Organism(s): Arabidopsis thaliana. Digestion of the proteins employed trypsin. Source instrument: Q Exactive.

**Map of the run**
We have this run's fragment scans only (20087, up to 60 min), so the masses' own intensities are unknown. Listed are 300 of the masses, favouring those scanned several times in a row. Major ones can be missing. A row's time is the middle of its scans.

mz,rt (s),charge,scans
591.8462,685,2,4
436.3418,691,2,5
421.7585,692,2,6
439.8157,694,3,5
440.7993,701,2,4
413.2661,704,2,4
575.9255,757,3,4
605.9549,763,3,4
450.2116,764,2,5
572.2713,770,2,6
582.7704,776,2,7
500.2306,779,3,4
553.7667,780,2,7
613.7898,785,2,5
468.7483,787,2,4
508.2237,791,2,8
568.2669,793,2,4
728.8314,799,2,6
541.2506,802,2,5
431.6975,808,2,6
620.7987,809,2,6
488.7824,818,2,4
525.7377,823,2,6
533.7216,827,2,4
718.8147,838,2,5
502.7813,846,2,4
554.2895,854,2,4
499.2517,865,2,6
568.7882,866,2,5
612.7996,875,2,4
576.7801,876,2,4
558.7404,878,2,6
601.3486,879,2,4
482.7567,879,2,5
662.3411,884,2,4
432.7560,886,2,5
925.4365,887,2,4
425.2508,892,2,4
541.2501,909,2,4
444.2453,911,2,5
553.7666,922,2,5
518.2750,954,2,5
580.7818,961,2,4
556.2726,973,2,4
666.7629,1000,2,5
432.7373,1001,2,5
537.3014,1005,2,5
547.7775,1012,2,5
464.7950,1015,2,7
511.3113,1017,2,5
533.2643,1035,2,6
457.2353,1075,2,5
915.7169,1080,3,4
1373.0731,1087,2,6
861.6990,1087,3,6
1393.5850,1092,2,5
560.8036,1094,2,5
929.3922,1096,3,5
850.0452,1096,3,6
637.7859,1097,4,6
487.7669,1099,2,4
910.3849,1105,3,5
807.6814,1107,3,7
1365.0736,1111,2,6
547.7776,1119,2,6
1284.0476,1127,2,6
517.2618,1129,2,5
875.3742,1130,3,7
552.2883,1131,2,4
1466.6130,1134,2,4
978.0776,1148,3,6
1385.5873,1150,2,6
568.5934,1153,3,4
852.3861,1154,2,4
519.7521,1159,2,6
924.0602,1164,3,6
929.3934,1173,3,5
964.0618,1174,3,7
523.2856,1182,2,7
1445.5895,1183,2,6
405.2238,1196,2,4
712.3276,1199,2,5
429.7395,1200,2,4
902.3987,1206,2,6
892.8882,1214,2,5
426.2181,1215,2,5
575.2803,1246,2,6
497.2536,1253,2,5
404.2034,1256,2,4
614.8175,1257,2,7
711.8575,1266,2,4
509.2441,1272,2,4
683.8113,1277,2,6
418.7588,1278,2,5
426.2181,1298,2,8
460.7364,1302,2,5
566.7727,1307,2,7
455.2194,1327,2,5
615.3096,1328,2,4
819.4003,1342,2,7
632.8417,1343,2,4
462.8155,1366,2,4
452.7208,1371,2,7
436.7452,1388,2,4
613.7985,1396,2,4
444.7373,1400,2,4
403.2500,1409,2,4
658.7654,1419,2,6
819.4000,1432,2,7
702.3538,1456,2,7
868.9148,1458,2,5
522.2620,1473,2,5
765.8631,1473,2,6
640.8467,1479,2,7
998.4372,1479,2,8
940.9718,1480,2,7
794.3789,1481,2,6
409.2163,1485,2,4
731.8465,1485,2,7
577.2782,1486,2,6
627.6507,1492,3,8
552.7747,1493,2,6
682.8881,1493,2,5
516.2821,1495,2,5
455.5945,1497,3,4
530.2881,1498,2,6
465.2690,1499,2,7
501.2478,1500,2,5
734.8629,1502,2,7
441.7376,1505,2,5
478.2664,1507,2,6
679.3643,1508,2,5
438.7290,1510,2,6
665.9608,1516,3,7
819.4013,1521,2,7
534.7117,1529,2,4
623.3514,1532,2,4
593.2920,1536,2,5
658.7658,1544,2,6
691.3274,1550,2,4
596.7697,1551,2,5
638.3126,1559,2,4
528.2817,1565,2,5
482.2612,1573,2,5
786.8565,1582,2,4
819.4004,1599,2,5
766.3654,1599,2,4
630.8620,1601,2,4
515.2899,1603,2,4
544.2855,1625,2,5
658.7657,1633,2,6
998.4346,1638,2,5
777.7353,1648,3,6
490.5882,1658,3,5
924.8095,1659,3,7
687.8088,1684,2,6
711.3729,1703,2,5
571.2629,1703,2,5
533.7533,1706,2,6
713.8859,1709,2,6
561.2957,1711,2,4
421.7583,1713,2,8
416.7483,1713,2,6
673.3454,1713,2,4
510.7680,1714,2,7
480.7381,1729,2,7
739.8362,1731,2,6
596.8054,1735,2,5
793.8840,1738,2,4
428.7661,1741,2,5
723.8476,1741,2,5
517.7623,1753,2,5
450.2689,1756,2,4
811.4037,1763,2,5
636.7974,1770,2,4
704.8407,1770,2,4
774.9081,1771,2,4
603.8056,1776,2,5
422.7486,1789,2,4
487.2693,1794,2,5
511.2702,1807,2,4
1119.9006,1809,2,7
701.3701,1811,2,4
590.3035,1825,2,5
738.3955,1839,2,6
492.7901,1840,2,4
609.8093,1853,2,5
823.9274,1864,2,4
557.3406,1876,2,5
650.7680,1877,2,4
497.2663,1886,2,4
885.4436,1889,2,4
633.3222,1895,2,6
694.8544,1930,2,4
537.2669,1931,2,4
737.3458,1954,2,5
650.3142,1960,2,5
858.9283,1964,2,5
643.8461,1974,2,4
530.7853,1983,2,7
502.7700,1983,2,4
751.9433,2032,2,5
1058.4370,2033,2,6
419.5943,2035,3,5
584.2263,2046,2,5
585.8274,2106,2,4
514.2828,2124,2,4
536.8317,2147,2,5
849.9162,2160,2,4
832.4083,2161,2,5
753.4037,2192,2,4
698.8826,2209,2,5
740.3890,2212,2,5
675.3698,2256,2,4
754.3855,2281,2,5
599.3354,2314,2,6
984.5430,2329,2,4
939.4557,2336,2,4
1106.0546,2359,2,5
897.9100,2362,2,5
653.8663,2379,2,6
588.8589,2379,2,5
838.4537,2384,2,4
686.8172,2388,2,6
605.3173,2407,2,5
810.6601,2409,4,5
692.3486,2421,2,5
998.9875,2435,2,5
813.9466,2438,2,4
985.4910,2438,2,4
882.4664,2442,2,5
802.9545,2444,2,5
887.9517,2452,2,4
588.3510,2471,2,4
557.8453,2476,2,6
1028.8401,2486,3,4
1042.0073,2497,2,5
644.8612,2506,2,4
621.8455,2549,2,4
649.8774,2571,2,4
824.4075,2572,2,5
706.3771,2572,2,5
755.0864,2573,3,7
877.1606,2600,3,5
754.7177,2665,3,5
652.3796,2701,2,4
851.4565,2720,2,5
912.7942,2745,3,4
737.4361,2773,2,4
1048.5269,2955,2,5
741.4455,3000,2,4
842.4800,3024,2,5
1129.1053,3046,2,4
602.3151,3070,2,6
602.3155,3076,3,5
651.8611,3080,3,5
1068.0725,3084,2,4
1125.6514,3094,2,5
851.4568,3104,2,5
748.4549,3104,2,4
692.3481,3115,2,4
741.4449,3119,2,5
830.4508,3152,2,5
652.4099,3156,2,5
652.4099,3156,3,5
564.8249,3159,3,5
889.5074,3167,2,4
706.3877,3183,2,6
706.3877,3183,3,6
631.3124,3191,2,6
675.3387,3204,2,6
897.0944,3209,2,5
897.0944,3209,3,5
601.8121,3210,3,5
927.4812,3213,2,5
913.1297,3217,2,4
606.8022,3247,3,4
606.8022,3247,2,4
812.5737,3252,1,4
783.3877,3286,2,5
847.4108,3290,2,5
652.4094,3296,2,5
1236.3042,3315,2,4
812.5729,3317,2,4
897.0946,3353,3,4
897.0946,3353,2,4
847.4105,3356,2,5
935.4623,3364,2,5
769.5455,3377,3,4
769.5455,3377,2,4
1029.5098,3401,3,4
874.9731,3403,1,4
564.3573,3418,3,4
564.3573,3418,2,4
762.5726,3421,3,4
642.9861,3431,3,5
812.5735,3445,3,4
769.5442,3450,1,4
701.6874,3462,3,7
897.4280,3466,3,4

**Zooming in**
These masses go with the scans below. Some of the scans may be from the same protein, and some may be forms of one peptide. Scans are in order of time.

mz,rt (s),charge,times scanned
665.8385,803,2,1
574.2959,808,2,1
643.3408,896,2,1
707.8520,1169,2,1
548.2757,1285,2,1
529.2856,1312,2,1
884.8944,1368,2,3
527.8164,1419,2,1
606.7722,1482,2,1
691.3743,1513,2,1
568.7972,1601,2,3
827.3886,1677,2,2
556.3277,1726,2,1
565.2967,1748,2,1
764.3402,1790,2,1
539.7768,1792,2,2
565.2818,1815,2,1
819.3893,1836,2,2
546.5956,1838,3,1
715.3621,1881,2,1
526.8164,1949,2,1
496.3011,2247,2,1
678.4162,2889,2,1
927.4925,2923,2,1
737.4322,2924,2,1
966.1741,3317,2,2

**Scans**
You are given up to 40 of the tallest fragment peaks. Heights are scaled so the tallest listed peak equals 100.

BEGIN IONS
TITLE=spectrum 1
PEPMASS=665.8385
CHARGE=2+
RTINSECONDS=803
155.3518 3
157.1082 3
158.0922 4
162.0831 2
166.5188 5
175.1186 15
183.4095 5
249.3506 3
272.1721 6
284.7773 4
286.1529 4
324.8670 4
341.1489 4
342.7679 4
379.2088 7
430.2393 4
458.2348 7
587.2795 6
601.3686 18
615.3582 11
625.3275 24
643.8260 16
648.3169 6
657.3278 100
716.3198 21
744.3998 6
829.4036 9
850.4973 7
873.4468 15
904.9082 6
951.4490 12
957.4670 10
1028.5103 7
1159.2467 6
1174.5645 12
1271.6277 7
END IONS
Peptide call: RATEEEIQAQR 99%
Peak identities:
  175.1186 y1
  615.3582 y5
  744.3998 y6
  873.4468 y7
  1174.5645 y10
  458.2348 b4
  587.2795 b5
  716.3198 b6
  829.4036 b7
  957.4670 b8
  1028.5103 b9
  157.1082 y1-H2O
  158.0922 y1-NH3
  286.1529 y2-NH3
  430.2393 a4
  657.3278 p-NH3 2+

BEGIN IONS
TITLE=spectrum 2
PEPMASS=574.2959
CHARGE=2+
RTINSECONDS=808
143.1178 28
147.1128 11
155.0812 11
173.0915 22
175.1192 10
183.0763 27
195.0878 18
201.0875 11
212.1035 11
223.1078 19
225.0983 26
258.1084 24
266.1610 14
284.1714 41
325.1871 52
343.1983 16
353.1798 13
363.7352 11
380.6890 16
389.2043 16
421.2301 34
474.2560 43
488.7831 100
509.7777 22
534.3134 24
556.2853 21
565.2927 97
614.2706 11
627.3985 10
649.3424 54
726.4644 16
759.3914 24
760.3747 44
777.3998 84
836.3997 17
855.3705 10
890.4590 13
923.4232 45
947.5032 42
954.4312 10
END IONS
Peptide call: EAGIQDIHHK 99%
Peak identities:
  147.1128 y1
  284.1714 y2
  421.2301 y3
  534.3134 y4
  649.3424 y5
  777.3998 y6
  389.2043 y6 2+
  947.5032 y8
  474.2560 y8 2+
  509.7777 y9 2+
  201.0875 b2
  258.1084 b3
  614.2706 b6
  266.1610 y2-H2O
  759.3914 y6-H2O
  760.3747 y6-NH3
  380.6890 y6-NH3 2+
  183.0763 b2-H2O
  353.1798 b4-H2O
  173.0915 a2
  565.2927 p-H2O 2+

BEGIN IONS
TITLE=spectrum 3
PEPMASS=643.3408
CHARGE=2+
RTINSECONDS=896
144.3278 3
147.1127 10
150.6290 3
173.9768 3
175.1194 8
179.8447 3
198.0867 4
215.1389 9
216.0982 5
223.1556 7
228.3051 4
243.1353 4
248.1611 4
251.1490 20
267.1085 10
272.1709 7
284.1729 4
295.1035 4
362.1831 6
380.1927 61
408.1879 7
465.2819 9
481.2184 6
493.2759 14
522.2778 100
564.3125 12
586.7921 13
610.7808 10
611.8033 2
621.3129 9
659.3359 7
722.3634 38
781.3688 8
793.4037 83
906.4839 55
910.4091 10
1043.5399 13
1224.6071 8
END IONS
Peptide call: IEHLATSTANTK 99%
Peak identities:
  147.1127 y1
  248.1611 y2
  621.3129 y6
  722.3634 y7
  793.4037 y8
  906.4839 y9
  1043.5399 y10
  522.2778 y10 2+
  586.7921 y11 2+
  243.1353 b2
  380.1927 b3
  493.2759 b4
  564.3125 b5
  362.1831 b3-H2O
  215.1389 a2
  465.2819 a4
  198.0867 int(NT-H2O)
  216.0982 int(NT)
  223.1556 int(HL-CO)
  251.1490 int(HL)
  267.1085 int(EH)

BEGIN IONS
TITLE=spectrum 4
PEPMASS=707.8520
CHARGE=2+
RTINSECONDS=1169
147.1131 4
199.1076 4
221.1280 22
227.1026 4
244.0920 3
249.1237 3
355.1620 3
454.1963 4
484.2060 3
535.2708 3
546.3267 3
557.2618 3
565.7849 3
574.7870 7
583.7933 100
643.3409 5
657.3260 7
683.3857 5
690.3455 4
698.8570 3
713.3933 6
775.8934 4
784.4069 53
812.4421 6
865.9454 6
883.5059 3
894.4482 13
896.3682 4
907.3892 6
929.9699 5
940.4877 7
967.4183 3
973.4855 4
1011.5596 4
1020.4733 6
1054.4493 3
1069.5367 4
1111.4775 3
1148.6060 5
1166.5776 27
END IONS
Peptide call: TFPEQEHNTAIK 99%
Peak identities:
  147.1131 y1
  546.3267 y5
  683.3857 y6
  812.4421 y7
  940.4877 y8
  1069.5367 y9
  535.2708 y9 2+
  1166.5776 y10
  583.7933 y10 2+
  657.3260 y11 2+
  249.1237 b2
  574.7870 y10-H2O 2+
  221.1280 a2
  698.8570 p-H2O 2+
  199.1076 int(PE-CO)
  227.1026 int(PE)
  355.1620 int(PEQ)
  484.2060 int(PEQE)

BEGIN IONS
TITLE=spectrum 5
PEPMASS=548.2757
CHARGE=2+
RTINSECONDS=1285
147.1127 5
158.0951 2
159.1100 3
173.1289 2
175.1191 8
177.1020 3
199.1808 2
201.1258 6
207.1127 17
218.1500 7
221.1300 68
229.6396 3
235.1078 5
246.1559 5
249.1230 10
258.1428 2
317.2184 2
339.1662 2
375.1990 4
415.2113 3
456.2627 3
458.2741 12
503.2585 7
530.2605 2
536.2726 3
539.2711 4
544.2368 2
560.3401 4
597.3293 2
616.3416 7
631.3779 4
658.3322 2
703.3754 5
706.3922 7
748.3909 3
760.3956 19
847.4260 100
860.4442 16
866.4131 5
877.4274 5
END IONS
Peptide call: TFSGSLQEAR 99%
Peak identities:
  175.1191 y1
  246.1559 y2
  375.1990 y3
  503.2585 y4
  616.3416 y5
  703.3754 y6
  760.3956 y7
  847.4260 y8
  249.1230 b2
  158.0951 y1-NH3
  415.2113 y8-H2O 2+
  221.1300 a2
  539.2711 p-H2O 2+
  207.1127 int(FS-CO)
  235.1078 int(FS)
  258.1428 int(GSL)

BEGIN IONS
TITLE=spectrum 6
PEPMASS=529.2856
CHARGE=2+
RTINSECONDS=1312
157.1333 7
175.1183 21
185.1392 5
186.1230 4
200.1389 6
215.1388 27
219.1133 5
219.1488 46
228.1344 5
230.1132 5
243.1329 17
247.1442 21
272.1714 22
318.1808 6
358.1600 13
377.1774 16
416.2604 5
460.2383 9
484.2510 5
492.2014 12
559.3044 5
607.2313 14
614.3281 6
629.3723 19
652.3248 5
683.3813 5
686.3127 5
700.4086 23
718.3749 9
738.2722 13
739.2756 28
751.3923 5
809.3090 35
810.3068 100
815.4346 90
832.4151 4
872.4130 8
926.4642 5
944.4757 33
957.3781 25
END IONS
Peptide call: IEDAVNAAVR 99%
Peak identities:
  175.1183 y1
  416.2604 y4
  629.3723 y6
  700.4086 y7
  815.4346 y8
  944.4757 y9
  243.1329 b2
  358.1600 b3
  683.3813 y7-NH3
  926.4642 y9-H2O
  215.1388 a2
Further peaks fit a co-eluting peptide: VFAMDDSDR/2 at m/z 528.23, with b2 247.1442, b3 318.1808, y3 377.1774, y4 492.2014, y5 607.2313, y6 738.2722, y7 809.3090

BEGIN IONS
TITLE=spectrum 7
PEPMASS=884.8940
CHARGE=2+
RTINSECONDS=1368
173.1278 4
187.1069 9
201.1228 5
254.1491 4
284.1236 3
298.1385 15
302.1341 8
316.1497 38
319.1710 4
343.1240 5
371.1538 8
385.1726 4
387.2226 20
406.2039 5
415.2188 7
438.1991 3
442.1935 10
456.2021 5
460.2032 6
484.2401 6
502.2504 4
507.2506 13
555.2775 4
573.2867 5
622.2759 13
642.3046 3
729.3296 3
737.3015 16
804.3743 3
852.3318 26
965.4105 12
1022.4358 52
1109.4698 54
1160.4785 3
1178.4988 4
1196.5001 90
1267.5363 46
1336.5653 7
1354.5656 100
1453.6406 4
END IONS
Peptide call: ISDVSASSGLDDDTSGSR 99%
Peak identities:
  319.1710 y3
  406.2039 y4
  507.2506 y5
  622.2759 y6
  737.3015 y7
  852.3318 y8
  965.4105 y9
  1022.4358 y10
  1109.4698 y11
  1196.5001 y12
  1267.5363 y13
  1354.5656 y14
  1453.6406 y15
  201.1228 b2
  316.1497 b3
  415.2188 b4
  502.2504 b5
  573.2867 b6
  804.3743 b9
  1178.4988 y12-H2O
  1336.5653 y14-H2O
  298.1385 b3-H2O
  484.2401 b5-H2O
  555.2775 b6-H2O
  642.3046 b7-H2O
  173.1278 a2
  387.2226 a4
  187.1069 int(VS)
  284.1236 int(SDV-H2O)
  302.1341 int(SDV)

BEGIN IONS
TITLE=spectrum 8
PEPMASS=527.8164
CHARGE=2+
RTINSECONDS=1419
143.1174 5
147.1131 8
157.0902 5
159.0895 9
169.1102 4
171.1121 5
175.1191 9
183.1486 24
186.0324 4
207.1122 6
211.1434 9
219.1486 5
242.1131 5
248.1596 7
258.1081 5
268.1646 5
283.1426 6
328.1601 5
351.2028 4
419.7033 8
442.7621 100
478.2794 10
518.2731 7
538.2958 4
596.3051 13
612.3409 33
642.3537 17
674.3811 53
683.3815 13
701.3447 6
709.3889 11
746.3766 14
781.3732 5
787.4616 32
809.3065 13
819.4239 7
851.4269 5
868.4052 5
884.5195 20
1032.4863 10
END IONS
Peptide call: VAPLGAQAVTK 99%
Peak identities:
  147.1131 y1
  248.1596 y2
  674.3811 y7
  787.4616 y8
  884.5195 y9
  442.7621 y9 2+
  478.2794 y10 2+
  171.1121 b2
  268.1646 b3
  143.1174 a2
  183.1486 int(PL-CO)
  211.1434 int(PL)
  328.1601 int(GAQA)
  538.2958 int(PLGAQA)

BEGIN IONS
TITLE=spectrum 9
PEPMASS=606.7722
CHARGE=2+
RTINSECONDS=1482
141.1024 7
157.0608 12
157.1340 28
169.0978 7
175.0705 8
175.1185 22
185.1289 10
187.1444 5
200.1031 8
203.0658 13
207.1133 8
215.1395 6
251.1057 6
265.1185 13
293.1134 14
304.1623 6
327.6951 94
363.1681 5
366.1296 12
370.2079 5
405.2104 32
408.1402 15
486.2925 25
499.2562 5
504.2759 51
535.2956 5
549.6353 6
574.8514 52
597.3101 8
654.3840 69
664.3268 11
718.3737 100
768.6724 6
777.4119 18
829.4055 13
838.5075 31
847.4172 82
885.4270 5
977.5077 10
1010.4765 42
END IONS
Peptide call: SDYEDVVTER 99%
Peak identities:
  175.1185 y1
  304.1623 y2
  405.2104 y3
  504.2759 y4
  718.3737 y6
  847.4172 y7
  1010.4765 y8
  203.0658 b2
  366.1296 b3
  829.4055 y7-H2O
  175.0705 a2
  265.1185 int(YE-CO)
  293.1134 int(YE)
  408.1402 int(DYE)

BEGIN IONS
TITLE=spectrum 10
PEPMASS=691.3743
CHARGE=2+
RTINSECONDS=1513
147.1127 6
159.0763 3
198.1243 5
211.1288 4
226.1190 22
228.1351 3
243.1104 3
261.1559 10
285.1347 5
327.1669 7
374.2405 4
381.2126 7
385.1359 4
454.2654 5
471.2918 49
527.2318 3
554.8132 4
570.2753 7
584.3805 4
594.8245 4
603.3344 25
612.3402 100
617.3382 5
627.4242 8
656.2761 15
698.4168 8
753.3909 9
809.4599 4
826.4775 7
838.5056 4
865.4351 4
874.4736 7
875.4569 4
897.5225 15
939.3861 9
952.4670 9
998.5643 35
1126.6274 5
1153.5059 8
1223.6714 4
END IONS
Peptide call: ASPQTAQNLPLNK 99%
Peak identities:
  147.1127 y1
  261.1559 y2
  374.2405 y3
  471.2918 y4
  584.3805 y5
  698.4168 y6
  826.4775 y7
  897.5225 y8
  998.5643 y9
  1126.6274 y10
  1223.6714 y11
  612.3402 y11 2+
  159.0763 b2
  454.2654 y4-NH3
  809.4599 y7-NH3
  554.8132 y10-H2O 2+
  603.3344 y11-H2O 2+
  228.1351 a3
  198.1243 int(PQ-CO)
  226.1190 int(PQ)
  243.1104 int(QN)
  327.1669 int(PQT)

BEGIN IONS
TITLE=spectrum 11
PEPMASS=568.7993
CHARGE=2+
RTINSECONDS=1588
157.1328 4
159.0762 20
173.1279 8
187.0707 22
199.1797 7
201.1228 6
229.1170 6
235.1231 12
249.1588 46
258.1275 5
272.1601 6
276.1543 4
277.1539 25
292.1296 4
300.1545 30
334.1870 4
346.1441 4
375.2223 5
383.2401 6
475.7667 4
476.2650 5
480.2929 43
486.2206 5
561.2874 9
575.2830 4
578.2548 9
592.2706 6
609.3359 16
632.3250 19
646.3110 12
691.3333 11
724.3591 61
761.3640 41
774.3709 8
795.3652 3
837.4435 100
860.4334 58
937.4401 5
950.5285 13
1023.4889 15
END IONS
Peptide call: DAILDEPHVK 99%
Peak identities:
  383.2401 y3
  480.2929 y4
  609.3359 y5
  724.3591 y6
  837.4435 y7
  950.5285 y8
  475.7667 y8 2+
  187.0707 b2
  300.1545 b3
  159.0762 a2
  272.1601 a3
  201.1228 int(LD-CO)
  229.1170 int(LD)
  334.1870 int(PHV)

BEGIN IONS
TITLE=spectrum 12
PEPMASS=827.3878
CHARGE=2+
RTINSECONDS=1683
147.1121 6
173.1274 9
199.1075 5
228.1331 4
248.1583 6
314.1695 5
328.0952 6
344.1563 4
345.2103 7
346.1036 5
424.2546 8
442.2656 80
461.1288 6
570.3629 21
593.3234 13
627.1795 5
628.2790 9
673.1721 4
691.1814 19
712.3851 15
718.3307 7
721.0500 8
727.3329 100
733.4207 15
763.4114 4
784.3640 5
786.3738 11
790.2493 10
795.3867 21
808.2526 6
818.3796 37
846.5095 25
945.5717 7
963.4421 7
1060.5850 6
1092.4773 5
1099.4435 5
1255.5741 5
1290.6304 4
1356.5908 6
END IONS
Peptide call: ESM[Oxidation]DDDVLYKPPTK 99%
Peak identities:
  147.1121 y1
  248.1583 y2
  345.2103 y3
  442.2656 y4
  570.3629 y5
  733.4207 y6
  846.5095 y7
  945.5717 y8
  1060.5850 y9
  1290.6304 y11
  808.2526 b7
  424.2546 y4-H2O
  346.1036 b3-H2O
  461.1288 b4-H2O
  691.1814 b6-H2O
  790.2493 b7-H2O
  795.3867 p-CH4SO 2+
  818.3796 p-H2O 2+
  199.1075 int(PT)

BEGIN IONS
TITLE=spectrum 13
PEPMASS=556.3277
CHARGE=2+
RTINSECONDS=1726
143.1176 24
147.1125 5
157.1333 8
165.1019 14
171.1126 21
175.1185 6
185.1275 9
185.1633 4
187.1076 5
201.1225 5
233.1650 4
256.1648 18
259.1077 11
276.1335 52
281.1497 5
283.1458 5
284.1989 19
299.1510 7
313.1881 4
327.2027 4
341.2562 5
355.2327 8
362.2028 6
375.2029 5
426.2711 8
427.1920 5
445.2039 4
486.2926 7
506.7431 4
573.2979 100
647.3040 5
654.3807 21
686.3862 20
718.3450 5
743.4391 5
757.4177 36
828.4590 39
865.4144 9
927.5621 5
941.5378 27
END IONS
Peptide call: AVLAAIPNSQK 99%
Peak identities:
  147.1125 y1
  362.2028 y3
  573.2979 y5
  686.3862 y6
  757.4177 y7
  828.4590 y8
  941.5378 y9
  171.1126 b2
  284.1989 b3
  355.2327 b4
  426.2711 b5
  143.1176 a2
  157.1333 int(LA-CO)
  185.1275 int(LA)
  256.1648 int(LAA)
  427.1920 int(PNSQ)

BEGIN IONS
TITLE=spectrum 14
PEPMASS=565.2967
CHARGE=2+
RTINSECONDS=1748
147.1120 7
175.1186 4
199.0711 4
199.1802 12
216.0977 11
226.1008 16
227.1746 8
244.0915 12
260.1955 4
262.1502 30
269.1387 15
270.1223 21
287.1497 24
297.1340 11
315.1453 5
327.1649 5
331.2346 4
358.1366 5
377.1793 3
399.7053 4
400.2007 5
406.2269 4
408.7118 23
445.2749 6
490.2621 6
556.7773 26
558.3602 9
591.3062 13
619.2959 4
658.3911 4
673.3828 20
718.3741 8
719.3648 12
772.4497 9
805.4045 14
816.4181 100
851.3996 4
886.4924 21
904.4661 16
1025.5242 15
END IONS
Peptide call: NENVDLNAIK 99%
Peak identities:
  147.1120 y1
  260.1955 y2
  331.2346 y3
  445.2749 y4
  558.3602 y5
  673.3828 y6
  772.4497 y7
  886.4924 y8
  244.0915 b2
  358.1366 b3
  216.0977 a2
  556.7773 p-NH3 2+
Further peaks fit a co-eluting peptide: ILVSVEGANTK/2 at m/z 565.82, with b2 227.1746, y5 490.2621, y7 718.3741, y8 805.4045, y9 904.4661

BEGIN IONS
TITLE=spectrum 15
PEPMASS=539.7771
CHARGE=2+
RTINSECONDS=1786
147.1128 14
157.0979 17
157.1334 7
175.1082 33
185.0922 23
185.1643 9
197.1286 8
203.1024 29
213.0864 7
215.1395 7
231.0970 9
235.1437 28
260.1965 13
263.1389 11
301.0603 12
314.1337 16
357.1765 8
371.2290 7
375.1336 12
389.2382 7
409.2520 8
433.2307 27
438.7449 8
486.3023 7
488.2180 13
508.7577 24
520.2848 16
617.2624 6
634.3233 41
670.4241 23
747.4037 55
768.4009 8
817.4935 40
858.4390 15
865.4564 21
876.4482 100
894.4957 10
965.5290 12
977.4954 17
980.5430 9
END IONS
Peptide call: TTEINMEIK 99%
Peak identities:
  147.1128 y1
  260.1965 y2
  389.2382 y3
  520.2848 y4
  634.3233 y5
  747.4037 y6
  876.4482 y7
  977.4954 y8
  203.1024 b2
  371.2290 y3-H2O
  858.4390 y7-H2O
  185.0922 b2-H2O
  314.1337 b3-H2O
  175.1082 a2
  213.0864 int(TE-H2O)
  231.0970 int(TE)
  357.1765 int(EIN)
  375.1336 int(NME)
  488.2180 int(EINM)

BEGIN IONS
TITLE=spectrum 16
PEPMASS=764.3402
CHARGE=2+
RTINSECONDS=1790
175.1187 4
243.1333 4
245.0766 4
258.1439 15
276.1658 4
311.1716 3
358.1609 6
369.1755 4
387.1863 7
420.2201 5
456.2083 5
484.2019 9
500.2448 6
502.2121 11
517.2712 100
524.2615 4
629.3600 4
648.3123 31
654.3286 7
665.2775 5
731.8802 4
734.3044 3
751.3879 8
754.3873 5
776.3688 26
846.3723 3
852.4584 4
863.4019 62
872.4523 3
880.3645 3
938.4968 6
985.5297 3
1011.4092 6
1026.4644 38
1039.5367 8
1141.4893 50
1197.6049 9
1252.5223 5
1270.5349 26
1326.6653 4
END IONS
Peptide call: SGLEDYSQMPGSTR 99%
Peak identities:
  175.1187 y1
  276.1658 y2
  420.2201 y4
  517.2712 y5
  648.3123 y6
  776.3688 y7
  863.4019 y8
  1026.4644 y9
  1141.4893 y10
  1270.5349 y11
  258.1439 b3
  387.1863 b4
  502.2121 b5
  665.2775 b6
  880.3645 b8
  1011.4092 b9
  1252.5223 b12
  500.2448 y5-NH3
  846.3723 y8-NH3
  369.1755 b4-H2O
  484.2019 b5-H2O
  734.3044 b7-H2O
  243.1333 int(LE)
  245.0766 int(ED)
  358.1609 int(LED)

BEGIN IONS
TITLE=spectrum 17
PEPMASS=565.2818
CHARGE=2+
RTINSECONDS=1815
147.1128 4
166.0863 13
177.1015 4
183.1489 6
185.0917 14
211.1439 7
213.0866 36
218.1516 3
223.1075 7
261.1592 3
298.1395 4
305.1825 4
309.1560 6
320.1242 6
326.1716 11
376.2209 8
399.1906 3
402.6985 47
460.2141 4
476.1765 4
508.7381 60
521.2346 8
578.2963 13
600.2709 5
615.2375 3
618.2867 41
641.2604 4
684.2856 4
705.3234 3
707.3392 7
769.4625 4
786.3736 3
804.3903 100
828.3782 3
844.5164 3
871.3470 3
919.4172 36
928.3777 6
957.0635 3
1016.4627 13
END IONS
Peptide call: LPDPEAMASAK 99%
Peak identities:
  147.1128 y1
  218.1516 y2
  305.1825 y3
  376.2209 y4
  578.2963 y6
  707.3392 y7
  804.3903 y8
  402.6985 y8 2+
  919.4172 y9
  460.2141 y9 2+
  1016.4627 y10
  508.7381 y10 2+
  211.1439 b2
  326.1716 b3
  786.3736 y8-H2O
  183.1489 a2
  185.0917 int(PD-CO)
  213.0866 int(PD)
  298.1395 int(PEA)
  641.2604 int(PDPEAM)

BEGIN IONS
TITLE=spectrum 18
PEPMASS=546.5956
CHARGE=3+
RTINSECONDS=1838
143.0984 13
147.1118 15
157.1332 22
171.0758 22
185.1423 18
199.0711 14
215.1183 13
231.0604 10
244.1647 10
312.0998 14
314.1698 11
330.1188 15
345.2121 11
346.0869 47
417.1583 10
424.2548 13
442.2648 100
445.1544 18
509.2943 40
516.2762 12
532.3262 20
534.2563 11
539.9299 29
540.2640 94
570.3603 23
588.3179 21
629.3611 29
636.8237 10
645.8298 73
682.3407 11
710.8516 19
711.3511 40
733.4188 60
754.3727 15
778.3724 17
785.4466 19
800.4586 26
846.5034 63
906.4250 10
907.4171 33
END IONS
Against scan 12, the neutral mass is about 16.00 Da lighter. Recurring here: scan 12's y1, y3, y4, y5, y6 and y7.
Peptide call: ESMDDDVLYKPPTK 99%
Peak identities:
  147.1118 y1
  345.2121 y3
  442.2648 y4
  570.3603 y5
  733.4188 y6
  846.5034 y7
  588.3179 y10 2+
  645.8298 y11 2+
  711.3511 y12 2+
  424.2548 y4-H2O
  636.8237 y11-H2O 2+
  199.0711 b2-H2O
  231.0604 int(DD)
  346.0869 int(DDD)
  445.1544 int(DDDV)

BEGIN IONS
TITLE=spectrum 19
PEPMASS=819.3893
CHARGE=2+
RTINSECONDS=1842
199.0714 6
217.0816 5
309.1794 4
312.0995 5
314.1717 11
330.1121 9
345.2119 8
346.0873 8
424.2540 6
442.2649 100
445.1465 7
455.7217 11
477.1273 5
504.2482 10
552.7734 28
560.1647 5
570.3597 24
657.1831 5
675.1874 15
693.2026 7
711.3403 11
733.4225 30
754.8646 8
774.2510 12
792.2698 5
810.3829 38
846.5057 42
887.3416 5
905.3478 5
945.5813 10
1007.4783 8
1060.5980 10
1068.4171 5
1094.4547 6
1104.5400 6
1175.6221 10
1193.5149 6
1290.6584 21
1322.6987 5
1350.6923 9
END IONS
The same neutral mass as scan 18, at another charge and at about the same time. Shared peaks include that scan's y3, y4, y5, y6 and y7.
Peptide call: ESMDDDVLYKPPTK 99%
Peak identities:
  345.2119 y3
  442.2649 y4
  570.3597 y5
  733.4225 y6
  846.5057 y7
  945.5813 y8
  1060.5980 y9
  1175.6221 y10
  1290.6584 y11
  754.8646 y13 2+
  217.0816 b2
  693.2026 b6
  792.2698 b7
  905.3478 b8
  1068.4171 b9
  424.2540 y4-H2O
  199.0714 b2-H2O
  330.1121 b3-H2O
  560.1647 b5-H2O
  675.1874 b6-H2O
  774.2510 b7-H2O
  887.3416 b8-H2O
  810.3829 p-H2O 2+
  346.0873 int(DDD)
  477.1273 int(MDDD)

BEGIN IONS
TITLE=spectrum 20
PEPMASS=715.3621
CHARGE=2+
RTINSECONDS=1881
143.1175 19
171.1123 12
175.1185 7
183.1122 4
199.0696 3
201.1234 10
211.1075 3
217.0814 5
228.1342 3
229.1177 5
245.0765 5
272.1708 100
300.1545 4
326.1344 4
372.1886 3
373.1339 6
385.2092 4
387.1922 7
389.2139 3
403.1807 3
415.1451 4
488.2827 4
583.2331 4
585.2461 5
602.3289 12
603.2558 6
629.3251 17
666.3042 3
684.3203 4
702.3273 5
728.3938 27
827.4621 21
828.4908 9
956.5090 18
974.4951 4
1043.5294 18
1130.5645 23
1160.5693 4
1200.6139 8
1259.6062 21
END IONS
Peptide call: AVESSEVVEIDPR 99%
Peak identities:
  175.1185 y1
  272.1708 y2
  629.3251 y5
  728.3938 y6
  827.4621 y7
  956.5090 y8
  1130.5645 y10
  1259.6062 y11
  171.1123 b2
  300.1545 b3
  387.1922 b4
  603.2558 b6
  702.3273 b7
  1043.5294 b10
  585.2461 b6-H2O
  684.3203 b7-H2O
  143.1175 a2
  199.0696 int(ES-H2O)
  217.0814 int(ES)
  403.1807 int(VESS)
Further peaks fit a co-eluting peptide: EVDEQILNVQNK/2 at m/z 714.87, with b2 229.1177, y3 389.2139, y4 488.2827, y7 828.4908, y10 1200.6139

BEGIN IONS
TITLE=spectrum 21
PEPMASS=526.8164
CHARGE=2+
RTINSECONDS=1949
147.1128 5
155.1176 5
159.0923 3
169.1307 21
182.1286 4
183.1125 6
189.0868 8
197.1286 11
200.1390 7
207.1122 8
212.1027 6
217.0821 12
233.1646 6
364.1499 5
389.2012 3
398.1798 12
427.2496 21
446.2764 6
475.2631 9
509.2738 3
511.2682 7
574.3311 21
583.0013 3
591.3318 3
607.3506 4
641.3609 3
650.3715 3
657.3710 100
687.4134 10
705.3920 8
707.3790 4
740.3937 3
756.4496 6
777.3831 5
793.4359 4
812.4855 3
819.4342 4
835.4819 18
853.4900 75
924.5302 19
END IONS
Peptide call: KAPVPNWLK 99%
Peak identities:
  147.1128 y1
  446.2764 y3
  657.3710 y5
  853.4900 y7
  427.2496 y7 2+
  924.5302 y8
  200.1390 b2
  607.3506 b6
  793.4359 b7
  182.1286 b2-H2O
  183.1125 b2-NH3
  197.1286 int(PV)
  212.1027 int(PN)
  398.1798 int(PNW)
  511.2682 int(PNWL)
  159.0923 imm(W)
Further peaks fit a co-eluting peptide: SEFIVSVNR/2 at m/z 525.78, with b2 217.0821, b3 364.1499, y4 475.2631, y5 574.3311, y6 687.4134

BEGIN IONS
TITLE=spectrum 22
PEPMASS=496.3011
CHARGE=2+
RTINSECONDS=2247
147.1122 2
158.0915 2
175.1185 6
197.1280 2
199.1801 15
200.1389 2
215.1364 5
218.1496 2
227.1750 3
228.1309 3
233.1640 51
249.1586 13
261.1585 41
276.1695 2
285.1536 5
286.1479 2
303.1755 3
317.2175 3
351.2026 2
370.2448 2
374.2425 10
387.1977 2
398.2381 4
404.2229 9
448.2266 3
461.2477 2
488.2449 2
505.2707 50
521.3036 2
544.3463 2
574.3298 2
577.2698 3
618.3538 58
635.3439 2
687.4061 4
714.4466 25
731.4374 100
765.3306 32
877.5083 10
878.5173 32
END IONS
Peptide call: LFLFNLPK 80%; IFLATSAIR 5%
The evidence is split between these peptides.
Peak identities (best match):
  147.1122 y1
  618.3538 y5
  731.4374 y6
  878.5173 y7
  261.1585 b2
  374.2425 b3
  521.3036 b4
  635.3439 b5
  233.1640 a2
  200.1389 int(NL-CO)
  228.1309 int(NL)

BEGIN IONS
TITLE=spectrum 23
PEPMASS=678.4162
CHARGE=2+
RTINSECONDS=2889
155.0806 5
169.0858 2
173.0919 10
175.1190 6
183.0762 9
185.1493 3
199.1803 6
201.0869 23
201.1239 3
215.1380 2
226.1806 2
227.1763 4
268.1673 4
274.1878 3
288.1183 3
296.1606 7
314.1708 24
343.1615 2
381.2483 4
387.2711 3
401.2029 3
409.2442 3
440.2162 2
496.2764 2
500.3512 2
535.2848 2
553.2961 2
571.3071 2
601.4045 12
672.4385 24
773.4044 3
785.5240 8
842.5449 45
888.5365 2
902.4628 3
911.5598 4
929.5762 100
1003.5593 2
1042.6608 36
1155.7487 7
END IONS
Peptide call: EALLSGLATLLVR 99%
Peak identities:
  175.1190 y1
  274.1878 y2
  387.2711 y3
  500.3512 y4
  601.4045 y5
  672.4385 y6
  785.5240 y7
  842.5449 y8
  929.5762 y9
  1042.6608 y10
  1155.7487 y11
  201.0869 b2
  314.1708 b3
  571.3071 b6
  911.5598 y9-H2O
  183.0762 b2-H2O
  296.1606 b3-H2O
  409.2442 b4-H2O
  496.2764 b5-H2O
  553.2961 b6-H2O
  173.0919 a2
  199.1803 int(LL-CO)
  201.1239 int(LS)
  215.1380 int(TL)
  227.1763 int(LL)

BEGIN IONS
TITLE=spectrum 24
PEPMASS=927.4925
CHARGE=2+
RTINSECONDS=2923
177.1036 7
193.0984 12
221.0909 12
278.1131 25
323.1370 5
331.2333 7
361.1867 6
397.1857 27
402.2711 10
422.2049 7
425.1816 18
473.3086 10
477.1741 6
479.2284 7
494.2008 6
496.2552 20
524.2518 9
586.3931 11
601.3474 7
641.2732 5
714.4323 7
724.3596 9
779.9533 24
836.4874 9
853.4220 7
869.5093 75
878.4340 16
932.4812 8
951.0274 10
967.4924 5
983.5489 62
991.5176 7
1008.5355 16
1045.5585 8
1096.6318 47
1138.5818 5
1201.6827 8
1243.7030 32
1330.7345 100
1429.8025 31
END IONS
Peptide call: GYGFVSFLNPADLAAALK 99%
Peak identities:
  331.2333 y3
  402.2711 y4
  473.3086 y5
  586.3931 y6
  869.5093 y9
  983.5489 y10
  1096.6318 y11
  1243.7030 y12
  1330.7345 y13
  1429.8025 y14
  221.0909 b2
  278.1131 b3
  425.1816 b4
  524.2518 b5
  853.4220 b8-H2O
  193.0984 a2
  397.1857 a4
  496.2552 a5

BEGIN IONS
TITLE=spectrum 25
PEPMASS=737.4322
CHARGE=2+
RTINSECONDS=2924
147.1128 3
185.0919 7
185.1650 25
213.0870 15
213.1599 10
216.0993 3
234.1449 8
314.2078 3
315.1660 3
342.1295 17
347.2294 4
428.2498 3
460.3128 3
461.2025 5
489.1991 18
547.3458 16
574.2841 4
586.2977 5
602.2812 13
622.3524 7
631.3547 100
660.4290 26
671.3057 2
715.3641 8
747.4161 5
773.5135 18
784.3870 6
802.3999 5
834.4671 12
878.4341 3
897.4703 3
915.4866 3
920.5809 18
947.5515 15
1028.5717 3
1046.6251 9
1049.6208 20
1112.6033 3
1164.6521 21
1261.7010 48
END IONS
Peptide call: LVPDEFIISLLSK 99%
Peak identities:
  147.1128 y1
  234.1449 y2
  347.2294 y3
  460.3128 y4
  547.3458 y5
  660.4290 y6
  773.5135 y7
  920.5809 y8
  1049.6208 y9
  1164.6521 y10
  1261.7010 y11
  631.3547 y11 2+
  213.1599 b2
  622.3524 y11-H2O 2+
  185.1650 a2
  185.0919 int(PD-CO)
  213.0870 int(PD)
  314.2078 int(IIS)
  342.1295 int(PDE)
  489.1991 int(PDEF)
  602.2812 int(PDEFI)
  715.3641 int(PDEFII)

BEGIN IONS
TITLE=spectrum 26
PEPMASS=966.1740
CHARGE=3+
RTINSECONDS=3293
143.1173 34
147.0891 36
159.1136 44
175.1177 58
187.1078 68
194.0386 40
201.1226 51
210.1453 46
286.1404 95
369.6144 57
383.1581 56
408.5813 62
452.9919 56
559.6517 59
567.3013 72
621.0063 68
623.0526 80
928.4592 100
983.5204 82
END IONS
Peptide call: unidentified

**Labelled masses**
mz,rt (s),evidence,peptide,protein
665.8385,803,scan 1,RATEEEIQAQR,hypothetical protein (A0A7G2F8C9)
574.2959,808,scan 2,EAGIQDIHHK,HAG3
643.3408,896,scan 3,IEHLATSTANTK,a variant or close relative of hypothetical protein (A0A7G2F8C9)
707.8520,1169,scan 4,TFPEQEHNTAIK,F13M14.19
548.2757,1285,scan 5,TFSGSLQEAR,At5g26760
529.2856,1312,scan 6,IEDAVNAAVR,ENO3
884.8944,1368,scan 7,ISDVSASSGLDDDTSGSR,Cyclin-like protein (F4I6U7)
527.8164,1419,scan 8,VAPLGAQAVTK,hypothetical protein (A0A7G2F8C9)
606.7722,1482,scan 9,SDYEDVVTER,At5g26760
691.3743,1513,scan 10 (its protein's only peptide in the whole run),ASPQTAQNLPLNK,GATA28 (rests on one peptide)
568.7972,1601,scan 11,DAILDEPHVK,Cyclin-like protein (F4I6U7)
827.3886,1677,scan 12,ESM[Oxidation]DDDVLYKPPTK,Cyclin-like protein (F4I6U7)
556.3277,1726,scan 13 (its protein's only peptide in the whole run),AVLAAIPNSQK,MED30 (rests on one peptide)
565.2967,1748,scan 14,NENVDLNAIK,HAG3
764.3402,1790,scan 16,SGLEDYSQMPGSTR,Cyclin-like protein (F4I6U7)
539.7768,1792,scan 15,TTEINMEIK,Cyclin-like protein (F4I6U7)
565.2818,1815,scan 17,LPDPEAMASAK,Cyclin-like protein (F4I6U7)
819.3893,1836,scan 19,ESMDDDVLYKPPTK,Cyclin-like protein (F4I6U7)
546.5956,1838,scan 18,ESMDDDVLYKPPTK,Cyclin-like protein (F4I6U7)
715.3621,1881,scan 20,AVESSEVVEIDPR,RPN2B
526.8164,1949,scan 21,KAPVPNWLK,Cyclin-like protein (F4I6U7)
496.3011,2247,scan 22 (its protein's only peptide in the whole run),LFLFNLPK (uncertain),"Uncharacterized protein (A0A5S9WR42), if the peptide is right (rests on one peptide)"
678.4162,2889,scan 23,EALLSGLATLLVR,NSUN5
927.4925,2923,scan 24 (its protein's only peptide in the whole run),GYGFVSFLNPADLAAALK,hypothetical protein (A0A384L7F3) (rests on one peptide)
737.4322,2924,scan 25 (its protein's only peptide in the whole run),LVPDEFIISLLSK,At2g39270 (rests on one peptide)
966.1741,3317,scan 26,unknown,-

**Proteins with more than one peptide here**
- Scans 1, 3 and 8: 3 peptides of hypothetical protein (AT9943_LOCUS19349, A0A7G2F8C9) or of its close relatives.
- Scans 2 and 14: 2 peptides of Elongator complex protein 3 (HAG3, Q93ZR1). These scans cover residues 51-60 and 423-432 of its 565 residues.
- Scans 5 and 9: 2 peptides of Putative RNA polymerase II subunit B1 CTD phosphatase RPAP2 homolog (At5g26760, F4K1B1). These scans cover residues 41-50 and 104-113 of its 735 residues.
- Scans 7, 11, 12, 15, 16, 17, 18, 19 and 21: 7 peptides of Cyclin-like protein (At1g70620, F4I6U7). These scans cover residues 387-395, 417-430, 458-466, 592-602, 619-632, 642-659 and 671-680 of its 957 residues.